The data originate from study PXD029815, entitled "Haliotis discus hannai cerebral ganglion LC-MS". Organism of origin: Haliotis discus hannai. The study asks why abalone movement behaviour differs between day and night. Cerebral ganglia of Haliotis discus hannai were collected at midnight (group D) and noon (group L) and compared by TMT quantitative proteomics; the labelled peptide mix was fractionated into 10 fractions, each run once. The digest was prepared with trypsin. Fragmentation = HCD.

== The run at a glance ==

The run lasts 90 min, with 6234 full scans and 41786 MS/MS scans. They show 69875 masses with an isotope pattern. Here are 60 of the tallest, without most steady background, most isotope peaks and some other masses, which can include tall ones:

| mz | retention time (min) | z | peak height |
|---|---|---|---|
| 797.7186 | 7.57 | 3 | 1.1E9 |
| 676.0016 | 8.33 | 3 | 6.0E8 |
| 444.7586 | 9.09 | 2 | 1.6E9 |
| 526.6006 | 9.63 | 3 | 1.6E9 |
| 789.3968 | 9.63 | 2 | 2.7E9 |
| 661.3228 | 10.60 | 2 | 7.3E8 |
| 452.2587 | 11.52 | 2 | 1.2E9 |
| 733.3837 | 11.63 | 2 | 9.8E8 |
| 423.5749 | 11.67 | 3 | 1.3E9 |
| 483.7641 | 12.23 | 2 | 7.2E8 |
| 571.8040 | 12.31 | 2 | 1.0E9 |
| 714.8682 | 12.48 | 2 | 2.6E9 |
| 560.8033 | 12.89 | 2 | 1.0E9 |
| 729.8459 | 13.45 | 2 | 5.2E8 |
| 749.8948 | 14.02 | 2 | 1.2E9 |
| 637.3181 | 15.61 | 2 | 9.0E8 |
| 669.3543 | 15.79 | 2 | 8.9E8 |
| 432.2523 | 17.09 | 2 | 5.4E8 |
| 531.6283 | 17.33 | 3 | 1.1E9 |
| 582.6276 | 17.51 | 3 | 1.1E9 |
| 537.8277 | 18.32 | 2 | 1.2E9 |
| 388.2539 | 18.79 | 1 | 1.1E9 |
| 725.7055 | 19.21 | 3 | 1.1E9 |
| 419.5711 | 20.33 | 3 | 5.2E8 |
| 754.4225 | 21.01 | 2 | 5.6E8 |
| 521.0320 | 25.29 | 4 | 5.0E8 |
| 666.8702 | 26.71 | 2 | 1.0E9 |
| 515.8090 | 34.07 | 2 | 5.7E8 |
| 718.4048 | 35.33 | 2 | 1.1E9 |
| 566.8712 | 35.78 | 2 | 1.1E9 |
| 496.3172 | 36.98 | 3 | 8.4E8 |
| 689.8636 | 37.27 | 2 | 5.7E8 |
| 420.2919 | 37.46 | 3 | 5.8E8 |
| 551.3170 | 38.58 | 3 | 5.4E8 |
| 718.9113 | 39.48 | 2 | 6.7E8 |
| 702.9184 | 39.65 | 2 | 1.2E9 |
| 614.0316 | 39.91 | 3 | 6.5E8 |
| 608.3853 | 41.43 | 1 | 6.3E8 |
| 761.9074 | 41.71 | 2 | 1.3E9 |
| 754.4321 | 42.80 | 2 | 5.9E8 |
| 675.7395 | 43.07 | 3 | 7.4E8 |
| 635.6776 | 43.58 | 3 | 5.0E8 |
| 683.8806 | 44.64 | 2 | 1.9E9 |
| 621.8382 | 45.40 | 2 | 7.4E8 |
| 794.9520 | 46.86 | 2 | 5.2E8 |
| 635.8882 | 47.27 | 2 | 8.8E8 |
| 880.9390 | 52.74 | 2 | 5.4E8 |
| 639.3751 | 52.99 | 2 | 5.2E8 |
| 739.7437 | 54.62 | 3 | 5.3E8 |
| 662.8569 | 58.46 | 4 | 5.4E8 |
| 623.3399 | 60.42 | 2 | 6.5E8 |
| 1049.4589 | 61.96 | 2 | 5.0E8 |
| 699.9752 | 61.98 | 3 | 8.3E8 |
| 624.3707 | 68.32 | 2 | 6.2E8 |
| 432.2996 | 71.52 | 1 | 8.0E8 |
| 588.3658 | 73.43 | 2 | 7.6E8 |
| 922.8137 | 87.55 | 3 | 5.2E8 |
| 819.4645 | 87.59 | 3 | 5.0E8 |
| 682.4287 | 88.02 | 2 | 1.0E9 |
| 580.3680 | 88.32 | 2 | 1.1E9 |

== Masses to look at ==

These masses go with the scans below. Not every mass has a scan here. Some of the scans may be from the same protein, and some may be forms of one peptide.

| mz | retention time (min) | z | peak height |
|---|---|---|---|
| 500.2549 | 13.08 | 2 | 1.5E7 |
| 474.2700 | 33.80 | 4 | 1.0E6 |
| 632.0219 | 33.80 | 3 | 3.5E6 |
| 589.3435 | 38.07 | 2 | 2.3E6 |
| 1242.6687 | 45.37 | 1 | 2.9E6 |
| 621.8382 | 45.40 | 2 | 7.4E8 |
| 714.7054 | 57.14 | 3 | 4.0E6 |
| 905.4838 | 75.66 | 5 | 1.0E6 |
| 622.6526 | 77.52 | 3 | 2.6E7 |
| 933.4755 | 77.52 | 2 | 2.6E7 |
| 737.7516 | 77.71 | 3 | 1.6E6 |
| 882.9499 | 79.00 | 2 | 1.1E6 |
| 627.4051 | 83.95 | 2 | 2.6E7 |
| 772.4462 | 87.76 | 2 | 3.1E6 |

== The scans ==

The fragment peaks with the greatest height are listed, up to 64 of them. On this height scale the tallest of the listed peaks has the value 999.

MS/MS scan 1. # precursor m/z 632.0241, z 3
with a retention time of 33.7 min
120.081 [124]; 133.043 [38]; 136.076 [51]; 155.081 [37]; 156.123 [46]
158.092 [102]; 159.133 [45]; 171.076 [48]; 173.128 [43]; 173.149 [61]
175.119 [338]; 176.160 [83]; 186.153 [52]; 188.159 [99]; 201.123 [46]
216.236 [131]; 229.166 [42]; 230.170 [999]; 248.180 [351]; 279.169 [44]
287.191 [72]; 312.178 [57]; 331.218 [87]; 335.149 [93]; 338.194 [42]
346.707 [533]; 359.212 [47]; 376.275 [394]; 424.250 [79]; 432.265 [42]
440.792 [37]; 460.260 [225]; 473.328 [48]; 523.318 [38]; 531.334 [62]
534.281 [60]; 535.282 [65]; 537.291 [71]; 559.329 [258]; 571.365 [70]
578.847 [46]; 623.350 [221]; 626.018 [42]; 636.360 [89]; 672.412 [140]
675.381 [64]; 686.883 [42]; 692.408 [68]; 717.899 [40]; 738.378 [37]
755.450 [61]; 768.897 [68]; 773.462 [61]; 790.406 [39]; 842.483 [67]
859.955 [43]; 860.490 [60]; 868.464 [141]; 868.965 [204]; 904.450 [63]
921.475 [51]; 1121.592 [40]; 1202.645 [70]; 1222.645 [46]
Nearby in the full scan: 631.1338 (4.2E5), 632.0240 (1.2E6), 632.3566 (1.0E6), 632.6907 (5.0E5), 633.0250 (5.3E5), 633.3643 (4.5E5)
Match: [TMT6plex]-GHVK[TMT6plex]FEN[Deamidated]TFTVR, 99%
Protein: Hemocyanin type 1 (A0A7R6RYX0, Haliotis discus)
Peaks accounted for: 120.081 (immonium F), 158.092 (y_1-NH3), 175.119 (y_1), 230.170 (intact tag), 287.191 (b_1), 312.178 (y_5^2), 424.250 (b_2), 440.792 (b_4^2), 523.318 (b_3), 578.847 (b_6^2), 623.350 (y_5), 626.018 (parent-H2O^3), 636.360 (b_7^2), 686.883 (b_8^2), 738.378 (y_6)

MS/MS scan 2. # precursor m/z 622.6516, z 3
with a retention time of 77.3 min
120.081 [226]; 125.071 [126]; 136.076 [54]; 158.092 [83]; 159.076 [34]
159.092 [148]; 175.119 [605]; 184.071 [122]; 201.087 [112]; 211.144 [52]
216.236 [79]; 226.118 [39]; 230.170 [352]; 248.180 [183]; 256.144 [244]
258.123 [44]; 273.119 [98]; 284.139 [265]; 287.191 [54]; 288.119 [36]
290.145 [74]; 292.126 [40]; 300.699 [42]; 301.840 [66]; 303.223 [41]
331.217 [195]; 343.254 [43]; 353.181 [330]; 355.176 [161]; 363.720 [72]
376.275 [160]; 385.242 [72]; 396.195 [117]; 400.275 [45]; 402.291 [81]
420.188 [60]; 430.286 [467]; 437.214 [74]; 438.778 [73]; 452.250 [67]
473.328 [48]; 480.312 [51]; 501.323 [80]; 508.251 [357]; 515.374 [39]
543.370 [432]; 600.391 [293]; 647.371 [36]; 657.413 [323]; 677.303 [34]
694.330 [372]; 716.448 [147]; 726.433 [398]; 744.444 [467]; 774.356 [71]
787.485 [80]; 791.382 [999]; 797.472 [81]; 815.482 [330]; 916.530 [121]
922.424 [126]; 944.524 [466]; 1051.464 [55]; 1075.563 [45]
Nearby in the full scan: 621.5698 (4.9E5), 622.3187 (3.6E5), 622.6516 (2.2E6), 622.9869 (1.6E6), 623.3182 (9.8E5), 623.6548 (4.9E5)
Match: [TMT6plex]-TVLGGSAEMPWAFDR, 99%
Protein: Hemocyanin type 1 (A0A7R6RYX0, Haliotis discus)
Peaks accounted for: 120.081 (immonium F), 158.092 (y_1-NH3), 159.076 (int. SA), 159.092 (immonium W), 175.119 (y_1), 201.087 (int. AE), 230.170 (intact tag), 256.144 (int. PW-CO), 258.123 (int. WA), 273.119 (y_2-NH3), 284.139 (int. PW), 288.119 (int. SAE), 290.145 (y_2), 303.223 (a_1), 331.217 (b_1), 355.176 (int. PWA), 396.195 (y_6^2), 402.291 (a_2), 420.188 (y_3-NH3), 430.286 (b_2), 437.214 (y_3), 508.251 (y_4), 515.374 (a_3), 543.370 (b_3), 600.391 (b_4), 657.413 (b_5), 677.303 (y_5-NH3), 694.330 (y_5), 716.448 (a_6), 726.433 (b_6-H2O), 744.444 (b_6), 774.356 (y_6-NH3), 787.485 (a_7), 791.382 (y_6), 797.472 (b_7-H2O), 815.482 (b_7), 916.530 (a_8), 922.424 (y_7), 944.524 (b_8), 1051.464 (y_8), 1075.563 (b_9)

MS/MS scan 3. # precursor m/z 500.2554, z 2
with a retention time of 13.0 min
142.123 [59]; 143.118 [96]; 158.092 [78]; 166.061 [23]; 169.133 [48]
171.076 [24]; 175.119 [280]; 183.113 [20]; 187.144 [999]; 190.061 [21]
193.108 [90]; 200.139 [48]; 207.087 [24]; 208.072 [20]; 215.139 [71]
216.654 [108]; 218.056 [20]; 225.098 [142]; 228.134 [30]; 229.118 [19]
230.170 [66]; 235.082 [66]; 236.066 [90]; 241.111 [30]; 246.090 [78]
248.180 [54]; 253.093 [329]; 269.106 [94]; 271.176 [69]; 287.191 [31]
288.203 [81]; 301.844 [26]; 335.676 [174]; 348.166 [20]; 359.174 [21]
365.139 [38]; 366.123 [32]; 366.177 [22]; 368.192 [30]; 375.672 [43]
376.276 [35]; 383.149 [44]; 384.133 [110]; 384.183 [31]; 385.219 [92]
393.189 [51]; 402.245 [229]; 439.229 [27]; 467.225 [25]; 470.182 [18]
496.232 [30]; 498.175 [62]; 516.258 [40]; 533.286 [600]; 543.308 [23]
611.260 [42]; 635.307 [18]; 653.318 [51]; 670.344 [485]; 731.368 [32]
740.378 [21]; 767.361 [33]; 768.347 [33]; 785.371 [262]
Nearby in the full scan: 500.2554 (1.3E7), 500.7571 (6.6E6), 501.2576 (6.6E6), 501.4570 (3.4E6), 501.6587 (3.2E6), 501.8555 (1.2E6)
Match: TLDHMNLR, 99%
Protein: Hemocyanin type 1 (A0A7R6RYX0, Haliotis discus)
Peaks accounted for: 158.092 (y_1-NH3), 175.119 (y_1), 187.144 (a_2), 200.139 (int. NL-CO), 215.139 (b_2), 225.098 (int. DH-CO), 228.134 (int. NL), 229.118 (int. LD), 241.111 (int. HM-CO), 246.090 (int. MN), 253.093 (int. DH), 269.106 (int. HM), 271.176 (y_2-NH3), 288.203 (y_2), 335.676 (y_5^2), 359.174 (int. MNL), 366.177 (int. LDH), 383.149 (int. HMN), 384.133 (int. DHM), 384.183 (y_6-H2O^2), 385.219 (y_3-NH3), 393.189 (y_6^2), 402.245 (y_3), 439.229 (a_4), 467.225 (b_4), 496.232 (int. HMNL), 498.175 (int. DHMN), 516.258 (y_4-NH3), 533.286 (y_4), 653.318 (y_5-NH3), 670.344 (y_5), 767.361 (y_6-H2O), 768.347 (y_6-NH3), 785.371 (y_6)

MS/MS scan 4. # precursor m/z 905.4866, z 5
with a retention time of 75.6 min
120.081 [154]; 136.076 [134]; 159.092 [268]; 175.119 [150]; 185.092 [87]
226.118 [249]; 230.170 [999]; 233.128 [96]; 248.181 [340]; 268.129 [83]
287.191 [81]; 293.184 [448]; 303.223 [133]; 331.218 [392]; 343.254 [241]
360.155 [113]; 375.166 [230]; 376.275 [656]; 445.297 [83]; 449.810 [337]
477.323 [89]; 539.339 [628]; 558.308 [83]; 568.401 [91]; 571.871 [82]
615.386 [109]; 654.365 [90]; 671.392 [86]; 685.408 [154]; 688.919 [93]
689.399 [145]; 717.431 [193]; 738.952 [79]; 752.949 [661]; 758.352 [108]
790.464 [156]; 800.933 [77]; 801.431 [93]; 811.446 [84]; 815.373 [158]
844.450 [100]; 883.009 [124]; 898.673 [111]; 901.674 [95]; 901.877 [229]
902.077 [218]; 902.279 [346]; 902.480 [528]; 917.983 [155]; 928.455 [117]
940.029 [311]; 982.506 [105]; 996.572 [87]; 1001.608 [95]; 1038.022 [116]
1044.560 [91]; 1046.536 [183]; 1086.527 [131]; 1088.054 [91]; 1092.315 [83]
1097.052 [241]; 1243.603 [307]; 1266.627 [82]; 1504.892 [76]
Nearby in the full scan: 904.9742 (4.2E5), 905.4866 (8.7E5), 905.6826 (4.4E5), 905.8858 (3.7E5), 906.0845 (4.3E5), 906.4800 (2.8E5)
Match: [TMT6plex]-TPLK[TMT6plex]PFSFGAPYNLNSHTQEFSK[TMT6plex]PEDTFDYK[TMT6plex] selected as M+1, 80%; or [TMT6plex]-TPLK[TMT6plex]PFSFGAPYNLN[Deamidated]SHTQEFSK[TMT6plex]PEDTFDYK[TMT6plex], 10%
Protein: Hemocyanin type 1 (A0A7R6RYX0, Haliotis discus)
Peaks accounted for, taking the likeliest candidate: 120.081 (immonium F), 136.076 (immonium Y), 226.118 (int. GAP), 230.170 (intact tag), 303.223 (a_1), 331.218 (b_1), 375.166 (int. PYN), 376.275 (y_1), 445.297 (int. SK[TMT6plex]), 449.810 (b_4^2), 539.339 (y_2), 568.401 (int. PLK[TMT6plex]), 571.871 (b_6^2), 615.386 (b_7^2), 654.365 (y_3), 671.392 (int. SK[TMT6plex]PE), 688.919 (b_8^2), 717.431 (b_9^2), 752.949 (b_10^2), 800.933 (y_9^2), 801.431 (y_4), 844.450 (y_10^2), 883.009 (b_12^2), 901.674 (parent-H2O^5), 901.877 (parent-NH3^5), 902.077 (parent-NH3^5 iso1), 902.279 (parent-NH3^5 iso2), 902.480 (y_5), 917.983 (y_11^2), 940.029 (b_13^2), 982.506 (y_12^2), 996.572 (b_14^2), 1038.022 (y_13-NH3^2), 1046.536 (y_13^2), 1088.054 (y_14-H2O^2), 1097.052 (y_14^2), 1243.603 (y_8), 1504.892 (b_10)

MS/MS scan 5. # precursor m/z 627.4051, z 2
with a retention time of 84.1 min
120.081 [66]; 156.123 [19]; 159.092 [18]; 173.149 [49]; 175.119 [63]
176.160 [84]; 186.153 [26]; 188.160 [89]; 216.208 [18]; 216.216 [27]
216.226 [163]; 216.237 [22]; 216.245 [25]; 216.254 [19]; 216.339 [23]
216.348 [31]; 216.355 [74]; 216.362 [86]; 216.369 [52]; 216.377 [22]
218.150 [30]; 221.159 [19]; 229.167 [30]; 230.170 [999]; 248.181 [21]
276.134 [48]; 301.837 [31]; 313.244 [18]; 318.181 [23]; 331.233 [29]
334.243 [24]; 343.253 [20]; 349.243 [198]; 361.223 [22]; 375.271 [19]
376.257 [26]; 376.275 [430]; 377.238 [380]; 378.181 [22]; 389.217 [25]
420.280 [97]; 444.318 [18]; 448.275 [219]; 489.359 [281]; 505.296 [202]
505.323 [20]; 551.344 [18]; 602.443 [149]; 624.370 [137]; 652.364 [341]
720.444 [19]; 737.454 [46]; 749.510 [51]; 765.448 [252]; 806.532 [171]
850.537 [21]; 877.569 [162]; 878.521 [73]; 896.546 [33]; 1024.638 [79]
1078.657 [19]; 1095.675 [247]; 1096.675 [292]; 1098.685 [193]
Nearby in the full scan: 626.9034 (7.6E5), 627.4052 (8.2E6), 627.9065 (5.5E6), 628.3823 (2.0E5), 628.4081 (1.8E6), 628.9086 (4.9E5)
Match: [TMT6plex]-FAGFLLK[TMT6plex], 99%
Protein: Hemocyanin type 1 (A0A7R6RYX0, Haliotis discus)
Peaks accounted for: 120.081 (immonium F), 230.170 (intact tag), 276.134 (int. AGF), 318.181 (int. GFL), 349.243 (a_1), 376.275 (y_1), 377.238 (b_1), 389.217 (int. AGFL), 420.280 (a_2), 448.275 (b_2), 489.359 (y_2), 505.296 (b_3), 602.443 (y_3), 624.370 (a_4), 652.364 (b_4), 737.454 (a_5), 749.510 (y_4), 765.448 (b_5), 806.532 (y_5), 877.569 (y_6)

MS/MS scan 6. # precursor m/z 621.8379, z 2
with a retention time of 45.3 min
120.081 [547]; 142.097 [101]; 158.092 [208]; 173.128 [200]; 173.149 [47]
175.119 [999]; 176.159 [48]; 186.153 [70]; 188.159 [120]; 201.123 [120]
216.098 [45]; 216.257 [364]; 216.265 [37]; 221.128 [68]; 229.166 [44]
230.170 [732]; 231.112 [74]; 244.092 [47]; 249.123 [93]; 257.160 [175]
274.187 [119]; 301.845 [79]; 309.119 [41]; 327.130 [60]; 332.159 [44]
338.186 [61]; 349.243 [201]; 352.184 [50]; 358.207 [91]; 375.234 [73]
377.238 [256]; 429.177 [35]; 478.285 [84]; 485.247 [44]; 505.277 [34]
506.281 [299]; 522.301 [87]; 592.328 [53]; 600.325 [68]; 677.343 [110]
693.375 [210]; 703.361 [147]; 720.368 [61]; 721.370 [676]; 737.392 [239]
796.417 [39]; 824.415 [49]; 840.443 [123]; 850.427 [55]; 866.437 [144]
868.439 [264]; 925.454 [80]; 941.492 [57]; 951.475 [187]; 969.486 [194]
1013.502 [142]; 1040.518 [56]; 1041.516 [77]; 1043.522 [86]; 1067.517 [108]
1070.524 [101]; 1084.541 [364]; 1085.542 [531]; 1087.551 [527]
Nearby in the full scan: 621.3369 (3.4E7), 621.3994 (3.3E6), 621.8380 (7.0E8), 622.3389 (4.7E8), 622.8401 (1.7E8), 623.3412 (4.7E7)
Match: [TMT6plex]-FENTFTVR, 95%
Protein: Hemocyanin type 1 (A0A7R6RYX0, Haliotis discus)
Peaks accounted for: 120.081 (immonium F), 158.092 (y_1-NH3), 173.128 (int. TV-CO), 175.119 (y_1), 201.123 (int. TV), 216.098 (int. NT), 221.128 (int. TF-CO), 230.170 (intact tag), 231.112 (int. TF-H2O), 244.092 (int. EN), 249.123 (int. TF), 257.160 (y_2-NH3), 274.187 (y_2), 349.243 (a_1), 358.207 (y_3-NH3), 375.234 (y_3), 377.238 (b_1), 478.285 (a_2), 505.277 (y_4-NH3), 506.281 (b_2), 522.301 (y_4), 592.328 (a_3), 693.375 (a_4), 703.361 (b_4-H2O), 720.368 (y_6-NH3), 721.370 (b_4), 737.392 (y_6), 840.443 (a_5), 850.427 (b_5-H2O), 866.437 (y_7), 868.439 (b_5), 941.492 (a_6), 951.475 (b_6-H2O), 969.486 (b_6)

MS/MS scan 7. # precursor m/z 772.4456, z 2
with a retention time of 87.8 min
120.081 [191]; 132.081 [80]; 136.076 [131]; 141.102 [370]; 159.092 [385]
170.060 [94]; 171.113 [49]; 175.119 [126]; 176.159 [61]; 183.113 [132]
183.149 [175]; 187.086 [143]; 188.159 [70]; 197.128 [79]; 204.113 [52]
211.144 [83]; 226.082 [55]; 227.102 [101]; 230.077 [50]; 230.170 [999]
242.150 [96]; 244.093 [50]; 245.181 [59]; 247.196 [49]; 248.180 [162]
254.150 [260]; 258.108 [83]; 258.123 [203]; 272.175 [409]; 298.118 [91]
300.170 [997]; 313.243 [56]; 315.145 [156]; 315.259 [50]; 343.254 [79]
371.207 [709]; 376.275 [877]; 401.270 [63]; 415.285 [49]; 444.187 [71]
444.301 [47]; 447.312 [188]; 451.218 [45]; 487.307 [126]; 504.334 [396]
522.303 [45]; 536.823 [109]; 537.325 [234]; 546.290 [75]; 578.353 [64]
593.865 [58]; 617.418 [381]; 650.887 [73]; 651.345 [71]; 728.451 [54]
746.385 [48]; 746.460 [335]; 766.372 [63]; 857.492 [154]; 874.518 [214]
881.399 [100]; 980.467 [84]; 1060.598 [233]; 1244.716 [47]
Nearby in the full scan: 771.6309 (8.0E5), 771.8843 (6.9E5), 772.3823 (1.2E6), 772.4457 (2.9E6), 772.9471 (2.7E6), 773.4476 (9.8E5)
Match: IWAIWQELQK[TMT6plex], 99%
Protein: Hemocyanin type 1 (A0A7R6RYX0, Haliotis discus)
Peaks accounted for: 159.092 (immonium W), 230.170 (intact tag), 242.150 (int. LQ), 258.108 (int. QE), 258.123 (int. WA), 272.175 (a_2), 300.170 (b_2), 315.145 (int. WQ), 371.207 (b_3), 376.275 (y_1), 444.187 (int. WQE), 487.307 (y_2-NH3), 504.334 (y_2), 617.418 (y_3), 728.451 (y_4-H2O), 746.460 (y_4), 857.492 (y_5-NH3), 874.518 (y_5), 1060.598 (y_6), 1244.716 (y_8)

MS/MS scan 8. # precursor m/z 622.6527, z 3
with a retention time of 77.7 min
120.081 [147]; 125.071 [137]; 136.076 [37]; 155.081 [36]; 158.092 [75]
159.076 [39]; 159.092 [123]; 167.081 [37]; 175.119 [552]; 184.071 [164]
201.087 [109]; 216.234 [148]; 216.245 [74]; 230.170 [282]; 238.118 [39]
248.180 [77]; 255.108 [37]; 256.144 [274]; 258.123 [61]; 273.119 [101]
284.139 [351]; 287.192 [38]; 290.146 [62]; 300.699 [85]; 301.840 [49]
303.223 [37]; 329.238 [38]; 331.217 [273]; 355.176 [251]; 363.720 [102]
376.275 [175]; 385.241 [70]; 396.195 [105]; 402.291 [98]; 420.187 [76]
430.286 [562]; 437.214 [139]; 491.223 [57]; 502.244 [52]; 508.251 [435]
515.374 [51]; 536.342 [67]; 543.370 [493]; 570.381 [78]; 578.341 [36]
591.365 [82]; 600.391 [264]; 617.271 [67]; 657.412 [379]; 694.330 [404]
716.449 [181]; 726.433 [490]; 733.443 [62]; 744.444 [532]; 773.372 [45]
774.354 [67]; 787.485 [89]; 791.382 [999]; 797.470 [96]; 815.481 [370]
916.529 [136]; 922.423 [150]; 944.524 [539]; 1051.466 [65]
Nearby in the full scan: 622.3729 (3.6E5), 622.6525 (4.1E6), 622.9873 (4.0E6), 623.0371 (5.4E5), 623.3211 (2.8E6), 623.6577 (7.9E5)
The same precursor as scan 2 and at about the same time. Recurring here: scan 2's y_2, y_3, y_4, y_5, y_6, y_6^2, y_7 and y_8.
Match: [TMT6plex]-TVLGGSAEMPWAFDR, 99%
Protein: Hemocyanin type 1 (A0A7R6RYX0, Haliotis discus)
Peaks accounted for: 120.081 (immonium F), 158.092 (y_1-NH3), 159.076 (int. SA), 159.092 (immonium W), 175.119 (y_1), 201.087 (int. AE), 230.170 (intact tag), 256.144 (int. PW-CO), 258.123 (int. WA), 273.119 (y_2-NH3), 284.139 (int. PW), 290.146 (y_2), 303.223 (a_1), 331.217 (b_1), 355.176 (int. PWA), 396.195 (y_6^2), 402.291 (a_2), 420.187 (y_3-NH3), 430.286 (b_2), 437.214 (y_3), 491.223 (y_4-NH3), 502.244 (int. PWAF), 508.251 (y_4), 515.374 (a_3), 543.370 (b_3), 600.391 (b_4), 617.271 (int. PWAFD), 657.412 (b_5), 694.330 (y_5), 716.449 (a_6), 726.433 (b_6-H2O), 744.444 (b_6), 773.372 (y_6-H2O), 774.354 (y_6-NH3), 787.485 (a_7), 791.382 (y_6), 797.470 (b_7-H2O), 815.481 (b_7), 916.529 (a_8), 922.423 (y_7), 944.524 (b_8), 1051.466 (y_8)

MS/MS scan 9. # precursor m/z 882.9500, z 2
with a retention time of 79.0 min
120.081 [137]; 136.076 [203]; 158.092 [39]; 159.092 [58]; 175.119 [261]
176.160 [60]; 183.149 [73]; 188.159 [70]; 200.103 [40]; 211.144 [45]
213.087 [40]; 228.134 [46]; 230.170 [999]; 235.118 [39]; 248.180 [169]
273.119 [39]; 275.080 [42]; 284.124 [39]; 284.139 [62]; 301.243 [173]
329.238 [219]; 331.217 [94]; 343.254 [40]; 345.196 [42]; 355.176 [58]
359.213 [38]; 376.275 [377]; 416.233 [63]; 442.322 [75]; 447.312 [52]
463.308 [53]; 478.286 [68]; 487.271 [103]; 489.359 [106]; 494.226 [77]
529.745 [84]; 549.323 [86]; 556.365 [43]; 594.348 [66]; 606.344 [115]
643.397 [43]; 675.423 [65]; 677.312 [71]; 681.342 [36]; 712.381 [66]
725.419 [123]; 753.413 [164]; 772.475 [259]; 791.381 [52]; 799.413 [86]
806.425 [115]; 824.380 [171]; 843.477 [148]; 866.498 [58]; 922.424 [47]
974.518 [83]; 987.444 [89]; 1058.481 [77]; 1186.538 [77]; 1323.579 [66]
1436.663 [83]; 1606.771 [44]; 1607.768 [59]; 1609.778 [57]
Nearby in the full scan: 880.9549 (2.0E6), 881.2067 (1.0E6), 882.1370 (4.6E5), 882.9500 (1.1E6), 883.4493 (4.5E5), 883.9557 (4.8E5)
Compared with scan 2, the neutral mass is about 101.05 Da lighter. Recurring here: that scan's y_1, y_6 and y_7. Moved by the same mass: that scan's b_2 to 329.238 (b_1 here), b_3 to 442.322 (b_2 here), b_5 to 556.365 (b_4 here), b_6 to 643.397 (b_5 here), b_8 to 843.477 (b_7 here).
Match: [TMT6plex]-VLGGSAEMPWAFDR, 99%
Protein: Hemocyanin type 1 (A0A7R6RYX0, Haliotis discus)
Peaks accounted for: 120.081 (immonium F), 158.092 (y_1-NH3), 159.092 (immonium W), 175.119 (y_1), 228.134 (int. LGG), 230.170 (intact tag), 273.119 (y_2-NH3), 301.243 (a_1), 329.238 (b_1), 355.176 (int. PWA), 442.322 (b_2), 556.365 (b_4), 643.397 (b_5), 791.381 (y_6), 843.477 (b_7), 922.424 (y_7), 974.518 (b_8), 1323.579 (y_12), 1436.663 (y_13)

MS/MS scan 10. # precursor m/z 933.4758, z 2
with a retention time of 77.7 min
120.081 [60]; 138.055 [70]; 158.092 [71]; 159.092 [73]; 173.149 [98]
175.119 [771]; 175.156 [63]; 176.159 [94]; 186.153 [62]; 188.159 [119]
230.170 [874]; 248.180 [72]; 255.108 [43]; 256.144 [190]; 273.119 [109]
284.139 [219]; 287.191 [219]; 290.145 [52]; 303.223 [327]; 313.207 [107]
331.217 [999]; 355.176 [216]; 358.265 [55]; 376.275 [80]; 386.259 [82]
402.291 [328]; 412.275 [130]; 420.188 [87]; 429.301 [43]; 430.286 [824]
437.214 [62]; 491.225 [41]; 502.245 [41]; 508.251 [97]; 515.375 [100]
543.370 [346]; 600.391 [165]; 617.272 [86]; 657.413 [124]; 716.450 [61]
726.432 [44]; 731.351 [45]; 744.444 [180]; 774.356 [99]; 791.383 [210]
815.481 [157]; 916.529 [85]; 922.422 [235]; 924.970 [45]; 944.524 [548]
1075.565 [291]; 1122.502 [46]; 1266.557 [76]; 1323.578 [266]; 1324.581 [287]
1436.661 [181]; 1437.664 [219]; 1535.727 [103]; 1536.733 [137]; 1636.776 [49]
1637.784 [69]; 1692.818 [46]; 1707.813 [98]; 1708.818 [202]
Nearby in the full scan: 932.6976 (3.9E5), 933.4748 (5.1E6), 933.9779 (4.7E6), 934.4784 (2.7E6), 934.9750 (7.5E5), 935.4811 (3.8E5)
Same neutral mass as scan 8, in a different charge state and at about the same time. Recurring here: scan 8's b_7, b_8, y_1, y_2, y_3, y_4, y_6 and y_7.
Match: [TMT6plex]-TVLGGSAEMPWAFDR, 99%
Protein: Hemocyanin type 1 (A0A7R6RYX0, Haliotis discus)
Peaks accounted for: 120.081 (immonium F), 158.092 (y_1-NH3), 159.092 (immonium W), 175.119 (y_1), 230.170 (intact tag), 256.144 (int. PW-CO), 273.119 (y_2-NH3), 284.139 (int. PW), 290.145 (y_2), 303.223 (a_1), 331.217 (b_1), 355.176 (int. PWA), 402.291 (a_2), 412.275 (b_2-H2O), 420.188 (y_3-NH3), 430.286 (b_2), 437.214 (y_3), 491.225 (y_4-NH3), 502.245 (int. PWAF), 508.251 (y_4), 515.375 (a_3), 543.370 (b_3), 600.391 (b_4), 617.272 (int. PWAFD), 657.413 (b_5), 716.450 (a_6), 726.432 (b_6-H2O), 744.444 (b_6), 774.356 (y_6-NH3), 791.383 (y_6), 815.481 (b_7), 916.529 (a_8), 922.422 (y_7), 944.524 (b_8), 1075.565 (b_9), 1122.502 (y_9), 1266.557 (y_11), 1323.578 (y_12), 1324.581 (y_12 iso1), 1436.661 (y_13), 1437.664 (y_13 iso1), 1535.727 (y_14), 1536.733 (y_14 iso1)

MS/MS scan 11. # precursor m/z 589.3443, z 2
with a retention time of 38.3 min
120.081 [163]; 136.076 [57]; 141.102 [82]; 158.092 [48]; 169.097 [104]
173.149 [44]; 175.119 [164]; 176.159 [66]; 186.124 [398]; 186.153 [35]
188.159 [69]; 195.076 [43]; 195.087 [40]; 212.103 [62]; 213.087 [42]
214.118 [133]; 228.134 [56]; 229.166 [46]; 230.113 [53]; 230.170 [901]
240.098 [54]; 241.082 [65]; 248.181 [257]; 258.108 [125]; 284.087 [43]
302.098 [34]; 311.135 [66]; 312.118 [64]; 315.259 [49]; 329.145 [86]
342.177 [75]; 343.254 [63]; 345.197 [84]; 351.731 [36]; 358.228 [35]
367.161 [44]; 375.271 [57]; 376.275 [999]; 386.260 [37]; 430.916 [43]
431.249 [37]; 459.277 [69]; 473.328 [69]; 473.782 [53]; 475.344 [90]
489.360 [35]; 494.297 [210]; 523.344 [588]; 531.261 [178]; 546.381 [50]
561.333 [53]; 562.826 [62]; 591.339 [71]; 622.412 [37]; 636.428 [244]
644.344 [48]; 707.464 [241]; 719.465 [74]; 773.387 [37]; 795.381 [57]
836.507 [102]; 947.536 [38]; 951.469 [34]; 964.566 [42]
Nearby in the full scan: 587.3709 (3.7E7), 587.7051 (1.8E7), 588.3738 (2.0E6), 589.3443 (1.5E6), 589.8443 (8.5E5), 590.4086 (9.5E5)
Match: NVQEALFK[TMT6plex], 99%
Protein: Hemocyanin type 1 (A0A7R6RYX0, Haliotis discus)
Peaks accounted for: 120.081 (immonium F), 186.124 (a_2), 214.118 (b_2), 228.134 (int. VQ), 230.113 (int. QE-CO), 230.170 (intact tag), 240.098 (int. QE-H2O), 258.108 (int. QE), 311.135 (int. QEA-H2O), 329.145 (int. QEA), 342.177 (b_3), 376.275 (y_1), 473.782 (y_6-H2O^2), 523.344 (y_2), 636.428 (y_3), 707.464 (y_4), 836.507 (y_5), 947.536 (y_6-NH3), 964.566 (y_6)

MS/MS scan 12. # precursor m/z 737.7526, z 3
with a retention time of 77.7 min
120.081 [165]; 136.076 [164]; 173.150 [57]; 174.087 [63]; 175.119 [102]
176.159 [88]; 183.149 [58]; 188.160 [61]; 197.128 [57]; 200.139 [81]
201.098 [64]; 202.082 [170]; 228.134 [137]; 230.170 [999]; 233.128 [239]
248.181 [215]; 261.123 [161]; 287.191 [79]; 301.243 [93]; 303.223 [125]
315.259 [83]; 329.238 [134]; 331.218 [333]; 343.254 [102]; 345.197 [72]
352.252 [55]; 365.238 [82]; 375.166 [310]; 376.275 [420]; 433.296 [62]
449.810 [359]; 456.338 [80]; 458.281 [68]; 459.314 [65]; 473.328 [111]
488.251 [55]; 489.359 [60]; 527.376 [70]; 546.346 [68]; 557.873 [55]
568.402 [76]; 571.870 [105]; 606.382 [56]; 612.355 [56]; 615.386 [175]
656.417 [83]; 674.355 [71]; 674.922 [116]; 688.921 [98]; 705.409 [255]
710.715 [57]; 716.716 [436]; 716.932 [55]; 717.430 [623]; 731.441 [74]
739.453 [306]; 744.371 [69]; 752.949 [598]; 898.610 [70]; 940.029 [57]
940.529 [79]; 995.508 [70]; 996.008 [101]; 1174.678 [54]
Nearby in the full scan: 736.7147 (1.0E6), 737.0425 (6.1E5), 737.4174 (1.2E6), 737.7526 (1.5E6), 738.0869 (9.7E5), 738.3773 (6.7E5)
Match: [TMT6plex]-TPLK[TMT6plex]PFSFGAPYNLNS, 90%
Protein: Hemocyanin type 1 (A0A7R6RYX0, Haliotis discus)
Peaks accounted for: 120.081 (immonium F), 136.076 (immonium Y), 202.082 (y_2-H2O), 230.170 (intact tag), 303.223 (a_1), 331.218 (b_1), 375.166 (int. PYN), 449.810 (b_4^2), 488.251 (int. PYNL), 568.402 (int. PLK[TMT6plex]), 571.870 (b_6^2), 606.382 (b_7-H2O^2), 615.386 (b_7^2), 688.921 (b_8^2), 717.430 (b_9^2), 752.949 (b_10^2), 898.610 (b_4), 940.029 (b_13^2), 940.529 (b_13^2 iso1)

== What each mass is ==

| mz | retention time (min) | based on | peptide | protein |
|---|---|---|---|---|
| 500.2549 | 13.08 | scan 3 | TLDHMNLR | Hemocyanin type 1 (A0A7R6RYX0) |
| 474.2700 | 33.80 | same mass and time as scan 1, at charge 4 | [TMT6plex]-GHVK[TMT6plex]FEN[Deamidated]TFTVR | Hemocyanin type 1 (A0A7R6RYX0) |
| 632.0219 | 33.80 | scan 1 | [TMT6plex]-GHVK[TMT6plex]FEN[Deamidated]TFTVR | Hemocyanin type 1 (A0A7R6RYX0) |
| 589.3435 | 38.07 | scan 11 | NVQEALFK[TMT6plex] | Hemocyanin type 1 (A0A7R6RYX0) |
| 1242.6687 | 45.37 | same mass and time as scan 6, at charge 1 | [TMT6plex]-FENTFTVR | Hemocyanin type 1 (A0A7R6RYX0) |
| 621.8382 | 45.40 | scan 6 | [TMT6plex]-FENTFTVR | Hemocyanin type 1 (A0A7R6RYX0) |
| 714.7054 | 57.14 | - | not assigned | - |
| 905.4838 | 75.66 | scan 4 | [TMT6plex]-TPLK[TMT6plex]PFSFGAPYNLNSHTQEFSK[TMT6plex]PEDTFDYK[TMT6plex] selected as M+1 (uncertain) | Hemocyanin type 1 (A0A7R6RYX0) |
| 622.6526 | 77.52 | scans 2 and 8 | [TMT6plex]-TVLGGSAEMPWAFDR | Hemocyanin type 1 (A0A7R6RYX0) |
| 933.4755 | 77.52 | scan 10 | [TMT6plex]-TVLGGSAEMPWAFDR | Hemocyanin type 1 (A0A7R6RYX0) |
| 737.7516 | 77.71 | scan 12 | [TMT6plex]-TPLK[TMT6plex]PFSFGAPYNLNS | Hemocyanin type 1 (A0A7R6RYX0) |
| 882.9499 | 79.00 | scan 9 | [TMT6plex]-VLGGSAEMPWAFDR | Hemocyanin type 1 (A0A7R6RYX0) |
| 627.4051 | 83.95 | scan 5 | [TMT6plex]-FAGFLLK[TMT6plex] | Hemocyanin type 1 (A0A7R6RYX0) |
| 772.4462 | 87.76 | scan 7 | IWAIWQELQK[TMT6plex] | Hemocyanin type 1 (A0A7R6RYX0) |

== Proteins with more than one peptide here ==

- Scans 1, 2, 3, 4, 5, 6, 7, 8, 9, 10, 11 and 12: 10 peptides of Hemocyanin type 1 (A0A7R6RYX0, Haliotis discus). These scans cover residues 1903-1912, 1930-1960, 1993-1999, 2025-2039, 2048-2055 and 2226-2245 of its 3420 residues.